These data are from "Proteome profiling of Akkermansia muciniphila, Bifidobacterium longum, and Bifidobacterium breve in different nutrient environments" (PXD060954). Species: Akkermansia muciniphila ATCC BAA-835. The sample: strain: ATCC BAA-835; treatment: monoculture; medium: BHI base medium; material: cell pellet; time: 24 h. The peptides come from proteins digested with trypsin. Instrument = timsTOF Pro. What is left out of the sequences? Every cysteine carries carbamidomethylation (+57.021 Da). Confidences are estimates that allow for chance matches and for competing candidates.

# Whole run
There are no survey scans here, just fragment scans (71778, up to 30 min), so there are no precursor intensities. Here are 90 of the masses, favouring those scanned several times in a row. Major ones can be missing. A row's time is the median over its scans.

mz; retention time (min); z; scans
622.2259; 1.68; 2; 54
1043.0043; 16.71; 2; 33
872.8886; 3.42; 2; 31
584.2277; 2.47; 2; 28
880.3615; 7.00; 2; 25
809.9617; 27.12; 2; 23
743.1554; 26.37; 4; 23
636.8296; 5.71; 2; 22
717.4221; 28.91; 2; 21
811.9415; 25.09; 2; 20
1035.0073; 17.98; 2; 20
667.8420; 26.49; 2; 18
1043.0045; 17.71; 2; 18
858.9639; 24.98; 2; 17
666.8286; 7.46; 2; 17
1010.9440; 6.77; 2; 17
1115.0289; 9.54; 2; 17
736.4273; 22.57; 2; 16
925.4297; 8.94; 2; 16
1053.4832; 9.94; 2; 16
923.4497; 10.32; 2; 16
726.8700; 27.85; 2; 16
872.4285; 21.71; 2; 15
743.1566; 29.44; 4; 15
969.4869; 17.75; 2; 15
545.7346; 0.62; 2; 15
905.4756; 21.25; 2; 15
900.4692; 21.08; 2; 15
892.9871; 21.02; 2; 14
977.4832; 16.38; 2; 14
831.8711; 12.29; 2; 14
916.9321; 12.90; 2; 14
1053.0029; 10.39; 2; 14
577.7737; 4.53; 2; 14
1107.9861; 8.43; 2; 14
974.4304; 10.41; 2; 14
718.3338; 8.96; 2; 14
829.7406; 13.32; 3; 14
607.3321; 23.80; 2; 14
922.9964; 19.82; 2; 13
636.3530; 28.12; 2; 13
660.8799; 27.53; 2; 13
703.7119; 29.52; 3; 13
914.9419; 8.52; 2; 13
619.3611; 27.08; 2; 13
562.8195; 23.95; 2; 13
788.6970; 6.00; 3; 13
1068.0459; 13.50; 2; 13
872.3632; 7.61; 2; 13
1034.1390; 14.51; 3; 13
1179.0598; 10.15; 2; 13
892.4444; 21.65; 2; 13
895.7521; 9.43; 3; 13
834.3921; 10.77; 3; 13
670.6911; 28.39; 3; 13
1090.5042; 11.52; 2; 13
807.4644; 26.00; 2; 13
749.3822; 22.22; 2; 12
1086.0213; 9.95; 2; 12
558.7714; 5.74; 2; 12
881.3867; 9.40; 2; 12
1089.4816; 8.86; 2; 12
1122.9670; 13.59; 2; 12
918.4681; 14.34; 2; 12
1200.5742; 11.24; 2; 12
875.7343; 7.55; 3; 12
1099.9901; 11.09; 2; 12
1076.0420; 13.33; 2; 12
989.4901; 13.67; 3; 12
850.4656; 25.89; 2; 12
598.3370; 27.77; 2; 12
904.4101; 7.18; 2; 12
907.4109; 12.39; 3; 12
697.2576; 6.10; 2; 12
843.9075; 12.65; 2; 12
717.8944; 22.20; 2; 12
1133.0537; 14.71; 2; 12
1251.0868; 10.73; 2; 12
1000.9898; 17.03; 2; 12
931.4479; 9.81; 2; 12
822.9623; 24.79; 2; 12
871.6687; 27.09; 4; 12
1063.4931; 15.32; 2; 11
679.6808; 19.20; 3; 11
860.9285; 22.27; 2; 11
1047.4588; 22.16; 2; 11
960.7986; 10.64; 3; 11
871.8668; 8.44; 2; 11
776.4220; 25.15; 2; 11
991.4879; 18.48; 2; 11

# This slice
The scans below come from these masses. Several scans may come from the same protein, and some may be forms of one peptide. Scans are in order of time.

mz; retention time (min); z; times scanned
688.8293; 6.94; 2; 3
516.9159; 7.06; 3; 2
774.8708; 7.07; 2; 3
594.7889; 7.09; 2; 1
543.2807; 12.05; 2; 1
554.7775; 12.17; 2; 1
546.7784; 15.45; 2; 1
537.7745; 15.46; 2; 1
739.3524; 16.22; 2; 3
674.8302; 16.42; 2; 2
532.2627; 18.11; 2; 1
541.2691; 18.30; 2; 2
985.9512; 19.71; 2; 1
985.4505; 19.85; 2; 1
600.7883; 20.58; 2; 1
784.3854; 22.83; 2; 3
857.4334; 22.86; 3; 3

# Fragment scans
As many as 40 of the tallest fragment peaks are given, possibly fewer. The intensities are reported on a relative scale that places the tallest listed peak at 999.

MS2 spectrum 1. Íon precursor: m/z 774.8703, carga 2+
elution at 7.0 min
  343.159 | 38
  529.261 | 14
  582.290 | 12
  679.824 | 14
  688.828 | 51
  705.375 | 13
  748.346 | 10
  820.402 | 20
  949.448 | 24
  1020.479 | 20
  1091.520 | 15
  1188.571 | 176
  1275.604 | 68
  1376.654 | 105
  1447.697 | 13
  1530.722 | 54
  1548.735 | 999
Assignments: 705.38: y6, 820.40: y7, 949.45: y8, 1020.48: y9, 1091.52: y10, 1188.57: y11, 1275.60: y12, 1376.65: y13, 688.83: y13++, 1447.70: y14, 529.26: b6, 679.82: y13-H2O++, 343.16: b4-H2O, 582.29: b7-H2O, 1548.74: p
Putative IDs:
#1 TATSPAAEDEKDVSK | 99%

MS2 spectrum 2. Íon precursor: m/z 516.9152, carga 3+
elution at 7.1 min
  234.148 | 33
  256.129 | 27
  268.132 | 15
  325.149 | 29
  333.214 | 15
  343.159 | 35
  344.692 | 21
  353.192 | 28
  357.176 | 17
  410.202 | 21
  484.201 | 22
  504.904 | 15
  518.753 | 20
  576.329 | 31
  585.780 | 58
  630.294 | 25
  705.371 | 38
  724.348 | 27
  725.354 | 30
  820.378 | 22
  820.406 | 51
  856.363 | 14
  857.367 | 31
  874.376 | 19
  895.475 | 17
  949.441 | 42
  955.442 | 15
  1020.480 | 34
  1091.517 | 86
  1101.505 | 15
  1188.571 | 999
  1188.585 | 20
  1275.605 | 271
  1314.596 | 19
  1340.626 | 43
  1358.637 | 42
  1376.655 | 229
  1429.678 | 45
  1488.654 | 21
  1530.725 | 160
Same neutral mass as scan 1, at another charge and at about the same time. Shared peaks include that scan's y6, y7, y8, y9, y10, y11, y12 and y13.
Assignments: 234.15: y2, 333.21: y3, 576.33: y5, 705.37: y6, 353.19: y6++, 820.41: y7, 949.44: y8, 1020.48: y9, 1091.52: y10, 1188.57: y11, 1275.61: y12, 1376.66: y13, 724.35: y14++, 1101.51: b11, 585.78: y11-H2O++, 1358.64: y13-H2O, 1429.68: y14-H2O, 256.13: b3-H2O, 343.16: b4-H2O, 357.18: int(ATSP), 484.20: int(PAAED)
Putative IDs:
#1 TATSPAAEDEKDVSK | 99%

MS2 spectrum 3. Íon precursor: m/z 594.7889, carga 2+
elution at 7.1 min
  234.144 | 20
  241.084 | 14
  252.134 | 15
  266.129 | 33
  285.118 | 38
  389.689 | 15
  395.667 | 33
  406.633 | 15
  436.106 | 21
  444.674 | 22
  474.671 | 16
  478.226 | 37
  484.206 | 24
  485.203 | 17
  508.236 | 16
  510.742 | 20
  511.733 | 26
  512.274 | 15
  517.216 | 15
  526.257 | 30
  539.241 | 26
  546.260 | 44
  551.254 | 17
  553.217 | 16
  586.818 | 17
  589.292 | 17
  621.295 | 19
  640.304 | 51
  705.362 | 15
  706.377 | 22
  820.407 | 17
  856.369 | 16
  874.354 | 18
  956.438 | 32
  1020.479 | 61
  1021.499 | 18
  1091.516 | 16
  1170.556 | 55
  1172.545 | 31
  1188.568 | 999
Relative to scan 2, this peptide measures about 360.16 Da lighter. Shared peaks include that scan's y2, y7, y9 and y10.
Assignments: 234.14: y2, 820.41: y7, 1020.48: y9, 510.74: y9++, 1091.52: y10, 546.26: y10++, 484.21: b5, 856.37: b8, 478.23: b9++, 1188.57: p
Putative IDs:
#1 PAAEDEKDVSK | 85%

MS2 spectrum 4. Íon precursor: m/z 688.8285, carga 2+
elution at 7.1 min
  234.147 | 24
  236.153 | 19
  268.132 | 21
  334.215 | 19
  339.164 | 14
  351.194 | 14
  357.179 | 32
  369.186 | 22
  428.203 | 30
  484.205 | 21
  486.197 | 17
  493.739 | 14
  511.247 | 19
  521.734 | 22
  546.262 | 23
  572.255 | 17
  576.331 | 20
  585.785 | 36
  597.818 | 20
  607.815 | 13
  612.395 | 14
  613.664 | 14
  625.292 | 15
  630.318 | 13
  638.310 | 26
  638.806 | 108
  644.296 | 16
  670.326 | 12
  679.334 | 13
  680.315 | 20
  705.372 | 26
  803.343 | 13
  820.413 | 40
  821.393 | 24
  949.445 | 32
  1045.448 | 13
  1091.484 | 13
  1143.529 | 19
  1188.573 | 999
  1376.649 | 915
Against scan 2, this peptide measures about 172.08 Da lighter. Recurring here: scan 2's y2, y5, y6, y7, y8 and y11. Shifted by that mass, divided by the ion's charge: that scan's y14++ to 638.31 (y12++ here).
Assignments: 234.15: y2, 576.33: y5, 705.37: y6, 820.41: y7, 949.45: y8, 546.26: y10++, 1188.57: y11, 638.31: y12++, 357.18: b4, 1143.53: b11, 572.26: b11++, 585.79: y11-H2O++, 268.13: b3-H2O, 339.16: b4-H2O, 680.32: p-NH3++, 1376.65: p, 484.21: int(PAAED)
Putative IDs:
#1 TSPAAEDEKDVSK | 99%

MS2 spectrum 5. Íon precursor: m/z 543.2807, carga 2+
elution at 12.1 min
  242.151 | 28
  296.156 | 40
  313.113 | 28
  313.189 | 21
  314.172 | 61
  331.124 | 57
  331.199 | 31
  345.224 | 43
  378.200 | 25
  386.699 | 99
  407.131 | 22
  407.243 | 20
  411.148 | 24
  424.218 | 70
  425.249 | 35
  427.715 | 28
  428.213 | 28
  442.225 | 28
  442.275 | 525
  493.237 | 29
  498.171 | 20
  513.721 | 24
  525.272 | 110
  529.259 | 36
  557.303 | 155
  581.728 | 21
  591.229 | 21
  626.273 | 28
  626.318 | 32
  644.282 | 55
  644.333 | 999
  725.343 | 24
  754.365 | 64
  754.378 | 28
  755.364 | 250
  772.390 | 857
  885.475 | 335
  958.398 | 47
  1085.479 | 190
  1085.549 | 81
Assignments: 345.22: y3, 442.28: y4, 557.30: y5, 644.33: y6, 772.39: y7, 386.70: y7++, 885.48: y8, 314.17: b3, 442.23: b4, 529.26: b5, 644.28: b6, 425.25: y4-NH3, 626.32: y6-H2O, 754.38: y7-H2O, 755.36: y7-NH3, 296.16: b3-H2O, 424.22: b4-H2O, 626.27: b6-H2O, 1085.55: p, 242.15: int(IQ), 313.11: int(QSD-H2O), 331.12: int(QSD)
Putative IDs:
#1 EAIQSDPLGR | 99%

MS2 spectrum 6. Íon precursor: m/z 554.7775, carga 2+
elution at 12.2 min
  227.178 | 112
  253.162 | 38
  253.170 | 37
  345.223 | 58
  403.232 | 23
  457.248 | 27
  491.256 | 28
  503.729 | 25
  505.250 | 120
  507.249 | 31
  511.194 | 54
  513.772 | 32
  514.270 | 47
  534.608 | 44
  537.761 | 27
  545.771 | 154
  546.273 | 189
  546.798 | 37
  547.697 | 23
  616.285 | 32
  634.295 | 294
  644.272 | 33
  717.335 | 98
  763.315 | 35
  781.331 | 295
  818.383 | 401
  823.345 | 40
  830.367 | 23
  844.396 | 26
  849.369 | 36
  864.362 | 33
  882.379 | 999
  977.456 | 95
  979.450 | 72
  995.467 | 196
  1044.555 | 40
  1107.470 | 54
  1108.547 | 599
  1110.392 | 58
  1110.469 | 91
Assignments: 345.22: y3, 505.25: y4, 634.30: y5, 781.33: y6, 882.38: y7, 995.47: y8, 227.18: b2, 616.29: y5-H2O, 717.34: y6-CH4SO, 763.32: y6-H2O, 818.38: y7-CH4SO, 864.36: y7-H2O, 977.46: y8-H2O, 457.25: b4-H2O, 545.77: p-H2O++, 1108.55: p, 546.27: p-H2O++ isotope
Putative IDs:
#1 LLTM(ox)ECGIR | 99%

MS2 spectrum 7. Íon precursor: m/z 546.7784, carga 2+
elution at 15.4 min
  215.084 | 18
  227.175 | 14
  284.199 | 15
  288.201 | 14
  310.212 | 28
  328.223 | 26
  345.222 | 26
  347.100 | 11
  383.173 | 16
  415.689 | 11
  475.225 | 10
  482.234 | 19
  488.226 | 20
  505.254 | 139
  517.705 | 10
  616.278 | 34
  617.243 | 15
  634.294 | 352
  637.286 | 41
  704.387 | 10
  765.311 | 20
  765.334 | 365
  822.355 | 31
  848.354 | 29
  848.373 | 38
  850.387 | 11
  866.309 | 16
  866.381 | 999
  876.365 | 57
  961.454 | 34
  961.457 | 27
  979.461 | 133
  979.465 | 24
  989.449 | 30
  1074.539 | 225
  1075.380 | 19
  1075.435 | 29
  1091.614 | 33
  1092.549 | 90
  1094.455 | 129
Compared with scan 6, this peptide measures about 16.00 Da lighter. Recurring here: that scan's b2, y3, y4 and y5. Moved by the same mass: that scan's y6 to 765.33, y7 to 866.38, y8 to 979.47.
Assignments: 288.20: y2, 345.22: y3, 505.25: y4, 634.29: y5, 765.33: y6, 383.17: y6++, 866.38: y7, 979.47: y8, 227.18: b2, 328.22: b3, 488.23: y4-NH3, 616.28: y5-H2O, 848.37: y7-H2O, 961.46: y8-H2O, 310.21: b3-H2O, 1092.55: p, 347.10: int(ECG)
Putative IDs:
#1 LLTMECGIR | 99%

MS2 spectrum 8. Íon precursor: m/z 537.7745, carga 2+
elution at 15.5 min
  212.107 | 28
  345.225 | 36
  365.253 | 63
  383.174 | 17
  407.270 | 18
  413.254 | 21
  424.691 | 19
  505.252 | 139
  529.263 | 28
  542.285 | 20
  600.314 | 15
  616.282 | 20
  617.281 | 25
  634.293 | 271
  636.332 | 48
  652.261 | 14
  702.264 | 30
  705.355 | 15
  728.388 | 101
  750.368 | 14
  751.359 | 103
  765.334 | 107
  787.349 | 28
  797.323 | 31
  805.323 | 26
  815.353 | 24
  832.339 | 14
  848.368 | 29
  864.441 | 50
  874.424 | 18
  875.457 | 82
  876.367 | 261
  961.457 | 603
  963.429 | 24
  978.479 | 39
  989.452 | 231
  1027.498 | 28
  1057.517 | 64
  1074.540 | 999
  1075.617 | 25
Compared with scan 7, this peptide measures about 18.01 Da lighter. The peaks in common include scan 7's y3, y4, y5, y6 and y6++. Moved by the same mass: that scan's y7 to 848.37, y8 to 961.46.
Assignments: 345.23: y3, 505.25: y4, 634.29: y5, 765.33: y6, 383.17: y6++, 848.37: y7, 424.69: y7++, 961.46: y8, 787.35: b7, 616.28: y5-H2O, 617.28: y5-NH3, 529.26: p-NH3++, 1074.54: p
Putative IDs:
#1 LLT(-h2o)MECGIR | 90%

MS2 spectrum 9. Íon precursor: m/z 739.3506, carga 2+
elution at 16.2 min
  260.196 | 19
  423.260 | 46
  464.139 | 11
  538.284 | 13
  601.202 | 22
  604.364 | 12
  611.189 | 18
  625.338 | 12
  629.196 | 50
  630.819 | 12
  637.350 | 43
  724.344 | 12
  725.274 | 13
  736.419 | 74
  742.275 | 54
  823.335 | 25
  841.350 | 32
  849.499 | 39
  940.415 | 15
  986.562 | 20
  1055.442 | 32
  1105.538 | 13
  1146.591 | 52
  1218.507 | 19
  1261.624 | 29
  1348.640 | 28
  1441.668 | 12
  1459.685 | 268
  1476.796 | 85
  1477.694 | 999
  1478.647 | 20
Assignments: 260.20: y2, 423.26: y3, 538.28: y4, 637.35: y5, 736.42: y6, 849.50: y7, 986.56: y8, 1146.59: y9, 1261.62: y10, 1348.64: y11, 629.20: b5, 742.28: b6, 841.35: b7, 940.42: b8, 1055.44: b9, 1218.51: b10, 611.19: b5-H2O, 823.34: b7-H2O, 601.20: a5, 1477.69: p
Putative IDs:
#1 ESDCHLVVDYLK | 99%

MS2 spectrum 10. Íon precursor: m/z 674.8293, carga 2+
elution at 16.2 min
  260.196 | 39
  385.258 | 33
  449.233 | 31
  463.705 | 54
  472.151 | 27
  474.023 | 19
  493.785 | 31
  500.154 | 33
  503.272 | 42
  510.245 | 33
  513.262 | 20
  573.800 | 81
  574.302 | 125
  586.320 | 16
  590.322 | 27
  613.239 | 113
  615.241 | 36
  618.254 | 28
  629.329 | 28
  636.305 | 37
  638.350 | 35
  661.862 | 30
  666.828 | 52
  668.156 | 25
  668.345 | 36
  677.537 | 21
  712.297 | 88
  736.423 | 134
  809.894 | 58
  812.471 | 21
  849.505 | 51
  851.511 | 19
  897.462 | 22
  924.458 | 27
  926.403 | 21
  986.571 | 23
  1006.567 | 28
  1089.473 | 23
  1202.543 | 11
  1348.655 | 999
Relative to scan 9, the neutral mass is about 129.04 Da lighter. Shared peaks include scan 9's y2, y6, y7 and y8. Moved by the same mass: scan 9's b5 to 500.15 (b4 here), b6 to 613.24 (b5 here), b7 to 712.30 (b6 here), b9 to 926.40 (b8 here), b10 to 1089.47 (b9 here).
Assignments: 260.20: y2, 736.42: y6, 849.51: y7, 986.57: y8, 493.79: y8++, 573.80: y9++, 500.15: b4, 613.24: b5, 712.30: b6, 926.40: b8, 463.71: b8++, 1089.47: b9, 1202.54: b10, 1348.66: p, 510.25: int(CHLV)
Putative IDs:
#1 SDCHLVVDYLK | 99%

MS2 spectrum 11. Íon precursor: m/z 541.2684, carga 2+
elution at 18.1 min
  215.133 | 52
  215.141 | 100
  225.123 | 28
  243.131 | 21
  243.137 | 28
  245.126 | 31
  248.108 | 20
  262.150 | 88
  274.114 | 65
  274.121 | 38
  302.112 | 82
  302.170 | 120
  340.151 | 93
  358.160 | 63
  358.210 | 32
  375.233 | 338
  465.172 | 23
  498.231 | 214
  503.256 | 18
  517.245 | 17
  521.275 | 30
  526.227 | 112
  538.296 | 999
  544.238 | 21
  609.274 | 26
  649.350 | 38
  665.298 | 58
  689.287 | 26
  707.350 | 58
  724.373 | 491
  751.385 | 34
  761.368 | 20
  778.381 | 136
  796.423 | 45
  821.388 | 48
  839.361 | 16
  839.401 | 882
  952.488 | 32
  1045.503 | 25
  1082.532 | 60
Assignments: 262.15: y2, 375.23: y3, 538.30: y4, 724.37: y5, 839.40: y6, 952.49: y7, 243.13: b2, 358.16: b3, 544.24: b4, 245.13: y2-NH3, 358.21: y3-NH3, 521.28: y4-NH3, 707.35: y5-NH3, 821.39: y6-H2O, 225.12: b2-H2O, 340.15: b3-H2O, 526.23: b4-H2O, 689.29: b5-H2O, 215.14: a2, 302.11: int(DW), 465.17: int(DWY)
Putative IDs:
#1 EIDWYLSR | 99%

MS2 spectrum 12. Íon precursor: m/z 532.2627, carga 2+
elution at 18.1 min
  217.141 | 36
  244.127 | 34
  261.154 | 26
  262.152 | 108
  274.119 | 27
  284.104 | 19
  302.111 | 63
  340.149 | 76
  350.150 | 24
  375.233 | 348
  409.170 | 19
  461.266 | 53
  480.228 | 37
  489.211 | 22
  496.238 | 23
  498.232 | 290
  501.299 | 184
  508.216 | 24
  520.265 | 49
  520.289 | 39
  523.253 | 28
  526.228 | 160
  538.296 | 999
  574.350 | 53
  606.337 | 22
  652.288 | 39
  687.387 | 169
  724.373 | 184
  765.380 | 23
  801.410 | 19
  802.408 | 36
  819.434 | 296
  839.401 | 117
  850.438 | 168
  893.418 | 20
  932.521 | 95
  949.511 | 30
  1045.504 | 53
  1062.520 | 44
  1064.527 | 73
Against scan 11, this peptide measures about 18.01 Da lighter. Recurring here: scan 11's y2, y3, y4, y5 and y6. Moved by the same mass: that scan's b3 to 340.15, b4 to 526.23.
Assignments: 262.15: y2, 375.23: y3, 538.30: y4, 724.37: y5, 839.40: y6, 340.15: b3, 526.23: b4, 520.29: y4-H2O, 508.22: b4-H2O, 498.23: a4, 523.25: p-H2O++, 274.12: int(DW-CO), 302.11: int(DW), 350.15: int(WY)
Putative IDs:
#1 (pyro)-EIDWYLSR | 75%

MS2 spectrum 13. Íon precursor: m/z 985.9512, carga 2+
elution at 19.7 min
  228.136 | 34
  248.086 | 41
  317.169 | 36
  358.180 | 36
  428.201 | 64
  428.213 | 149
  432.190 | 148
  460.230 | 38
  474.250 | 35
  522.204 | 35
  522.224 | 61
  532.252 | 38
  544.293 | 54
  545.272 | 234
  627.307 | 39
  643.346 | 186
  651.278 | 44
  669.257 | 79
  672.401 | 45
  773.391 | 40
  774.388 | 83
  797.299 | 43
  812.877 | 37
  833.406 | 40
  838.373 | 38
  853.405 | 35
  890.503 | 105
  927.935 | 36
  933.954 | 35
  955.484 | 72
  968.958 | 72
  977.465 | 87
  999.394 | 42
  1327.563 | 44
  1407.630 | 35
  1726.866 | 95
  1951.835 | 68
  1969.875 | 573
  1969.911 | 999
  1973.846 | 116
Assignments: 522.22: y4, 669.26: y5, 432.19: b4, 545.27: b5, 773.39: b7, 1407.63: y12-H2O, 627.31: b6-NH3, 955.48: b9-H2O, 774.39: b7 isotope
Putative IDs:
#1 TQMALVESIEAQM(ox)DEMK picked at isotope +1 | 70%

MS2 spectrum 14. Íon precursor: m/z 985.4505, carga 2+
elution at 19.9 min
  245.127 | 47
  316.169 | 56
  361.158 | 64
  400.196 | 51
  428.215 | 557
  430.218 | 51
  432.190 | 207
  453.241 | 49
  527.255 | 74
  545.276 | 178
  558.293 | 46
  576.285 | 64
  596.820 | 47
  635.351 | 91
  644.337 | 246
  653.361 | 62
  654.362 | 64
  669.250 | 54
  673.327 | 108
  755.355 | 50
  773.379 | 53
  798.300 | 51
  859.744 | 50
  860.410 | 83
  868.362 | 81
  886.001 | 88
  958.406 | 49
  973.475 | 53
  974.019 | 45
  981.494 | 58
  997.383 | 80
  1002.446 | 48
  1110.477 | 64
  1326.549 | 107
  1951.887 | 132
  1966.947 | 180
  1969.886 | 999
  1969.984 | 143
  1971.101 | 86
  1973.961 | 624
Assignments: 669.25: y5, 868.36: y7, 997.38: y8, 1110.48: y9, 1326.55: y11, 361.16: b3, 432.19: b4, 545.28: b5, 644.34: b6, 773.38: b7, 860.41: b8, 527.26: b5-H2O, 1969.89: p, 316.17: int(MAL)
Putative IDs:
#1 TQMALVESIEAQMDEM(ox)K | 55%
#2 TQMALVESIEAQM(ox)DEMK | 45%
The site of the modification is ambiguous.

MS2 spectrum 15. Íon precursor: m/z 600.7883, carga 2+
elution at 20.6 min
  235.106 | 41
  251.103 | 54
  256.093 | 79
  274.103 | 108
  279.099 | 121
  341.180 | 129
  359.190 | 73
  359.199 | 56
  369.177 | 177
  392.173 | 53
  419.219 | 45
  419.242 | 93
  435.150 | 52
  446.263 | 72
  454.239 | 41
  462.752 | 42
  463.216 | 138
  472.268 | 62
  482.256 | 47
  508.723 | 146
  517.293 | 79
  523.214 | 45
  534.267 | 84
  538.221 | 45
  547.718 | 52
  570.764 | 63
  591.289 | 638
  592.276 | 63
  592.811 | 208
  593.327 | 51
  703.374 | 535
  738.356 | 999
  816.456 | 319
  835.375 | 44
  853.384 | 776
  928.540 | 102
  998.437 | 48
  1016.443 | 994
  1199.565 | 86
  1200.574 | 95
Assignments: 419.24: y3, 534.27: y4, 591.29: y5, 738.36: y6, 853.38: y7, 1016.44: y8, 508.72: y8++, 463.22: b4, 835.38: y7-H2O, 998.44: y8-H2O, 592.28: p-NH3++, 435.15: int(DFGD)
Putative IDs:
#1 AIYDFGDMIR | 99%

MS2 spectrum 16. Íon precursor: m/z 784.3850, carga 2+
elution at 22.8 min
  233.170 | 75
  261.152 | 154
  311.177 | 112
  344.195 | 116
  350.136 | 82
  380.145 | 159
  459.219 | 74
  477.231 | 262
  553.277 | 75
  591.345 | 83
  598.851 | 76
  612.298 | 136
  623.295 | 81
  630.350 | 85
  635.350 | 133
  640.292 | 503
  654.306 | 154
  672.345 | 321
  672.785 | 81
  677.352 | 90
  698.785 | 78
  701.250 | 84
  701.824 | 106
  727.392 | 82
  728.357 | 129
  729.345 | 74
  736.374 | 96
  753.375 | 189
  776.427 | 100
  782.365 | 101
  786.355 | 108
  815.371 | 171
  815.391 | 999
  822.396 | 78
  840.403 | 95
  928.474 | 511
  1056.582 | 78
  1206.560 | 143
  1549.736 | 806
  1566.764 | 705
Assignments: 728.36: y6, 815.39: y7, 928.47: y8, 1206.56: y10, 654.31: y11++, 477.23: b4, 640.29: b5, 753.38: b6, 840.40: b7, 344.20: b3-H2O, 459.22: b4-H2O, 822.40: b7-H2O, 612.30: a5, 380.15: int(TDY)
Putative IDs:
#1 FLTDYLSGDVYFK | 99%

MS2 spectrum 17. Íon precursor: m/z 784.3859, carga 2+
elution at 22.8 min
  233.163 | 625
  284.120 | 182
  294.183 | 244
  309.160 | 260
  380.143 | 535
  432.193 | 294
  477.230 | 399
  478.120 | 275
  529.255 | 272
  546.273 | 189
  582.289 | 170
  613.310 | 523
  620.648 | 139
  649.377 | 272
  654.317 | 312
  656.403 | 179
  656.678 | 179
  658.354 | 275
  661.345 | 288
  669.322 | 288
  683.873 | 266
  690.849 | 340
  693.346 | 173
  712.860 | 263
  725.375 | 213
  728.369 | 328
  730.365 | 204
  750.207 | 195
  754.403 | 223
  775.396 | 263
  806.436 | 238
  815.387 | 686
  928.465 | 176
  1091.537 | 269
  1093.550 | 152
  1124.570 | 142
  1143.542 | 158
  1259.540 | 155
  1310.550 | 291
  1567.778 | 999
Same precursor as scan 16 and at about the same time. Shared peaks include that scan's b4, y6, y7, y8 and y11++.
Assignments: 294.18: y2, 728.37: y6, 815.39: y7, 928.47: y8, 1091.54: y9, 546.27: y9++, 654.32: y11++, 477.23: b4, 233.16: a2, 775.40: p-H2O++, 380.14: int(TDY)
Putative IDs:
#1 FLTDYLSGDVYFK | 99%

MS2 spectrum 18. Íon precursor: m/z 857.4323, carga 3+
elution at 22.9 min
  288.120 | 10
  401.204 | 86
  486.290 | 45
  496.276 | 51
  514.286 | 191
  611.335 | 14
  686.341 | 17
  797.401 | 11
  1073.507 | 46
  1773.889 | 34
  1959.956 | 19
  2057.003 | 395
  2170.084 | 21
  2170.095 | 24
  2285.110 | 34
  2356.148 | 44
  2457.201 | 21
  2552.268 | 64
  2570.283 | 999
Assignments: 1073.51: y9, 1773.89: y15, 1959.96: y17, 2057.00: y18, 2170.10: y19, 2285.11: y20, 2356.15: y21, 2457.20: y22, 401.20: b4, 514.29: b5, 611.34: b6, 797.40: b8, 496.28: b5-H2O, 486.29: a5, 2570.28: p, 288.12: int(TAD)
Putative IDs:
#1 LTADLPGEPLFETIPNFHNTTSR | 90%

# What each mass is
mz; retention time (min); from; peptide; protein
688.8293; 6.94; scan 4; TSPAAEDEKDVSK; Aminoglycoside phosphotransferase domain-containing protein (B2UL88)
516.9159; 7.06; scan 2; TATSPAAEDEKDVSK; Aminoglycoside phosphotransferase domain-containing protein (B2UL88)
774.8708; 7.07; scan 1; TATSPAAEDEKDVSK; Aminoglycoside phosphotransferase domain-containing protein (B2UL88)
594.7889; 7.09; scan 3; PAAEDEKDVSK; Aminoglycoside phosphotransferase domain-containing protein (B2UL88)
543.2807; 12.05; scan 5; EAIQSDPLGR; Aminoglycoside phosphotransferase domain-containing protein (B2UL88)
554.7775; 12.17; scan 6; LLTM(ox)ECGIR; Aminoglycoside phosphotransferase domain-containing protein (B2UL88)
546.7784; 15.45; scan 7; LLTMECGIR; Aminoglycoside phosphotransferase domain-containing protein (B2UL88)
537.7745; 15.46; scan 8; LLT(-h2o)MECGIR; Aminoglycoside phosphotransferase domain-containing protein (B2UL88)
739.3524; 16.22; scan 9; ESDCHLVVDYLK; Aminoglycoside phosphotransferase domain-containing protein (B2UL88)
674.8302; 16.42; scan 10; SDCHLVVDYLK; Aminoglycoside phosphotransferase domain-containing protein (B2UL88)
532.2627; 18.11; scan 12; (pyro)-EIDWYLSR (uncertain); Aminoglycoside phosphotransferase domain-containing protein (B2UL88), if the peptide is right
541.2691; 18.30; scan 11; EIDWYLSR; Aminoglycoside phosphotransferase domain-containing protein (B2UL88)
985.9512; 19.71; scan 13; TQMALVESIEAQM(ox)DEMK picked at isotope +1 (uncertain); Aminoglycoside phosphotransferase domain-containing protein (B2UL88), if the peptide is right
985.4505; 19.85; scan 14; TQMALVESIEAQMDEM(ox)K (site uncertain); Aminoglycoside phosphotransferase domain-containing protein (B2UL88)
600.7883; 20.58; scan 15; AIYDFGDMIR; Aminoglycoside phosphotransferase domain-containing protein (B2UL88)
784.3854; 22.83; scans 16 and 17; FLTDYLSGDVYFK; Aminoglycoside phosphotransferase domain-containing protein (B2UL88)
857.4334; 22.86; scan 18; LTADLPGEPLFETIPNFHNTTSR; Aminoglycoside phosphotransferase domain-containing protein (B2UL88)

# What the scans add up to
- Scans 1, 2, 3, 4, 5, 6, 7, 8, 9, 10, 11, 14, 15, 16, 17 and 18: 12 peptides of Aminoglycoside phosphotransferase domain-containing protein (Amuc_0030, B2UL88). These scans cover residues 143-165, 171-180, 187-206, 247-271, 308-329 and 342-358 of its 364 residues. Scans 12 and 13 may belong here too.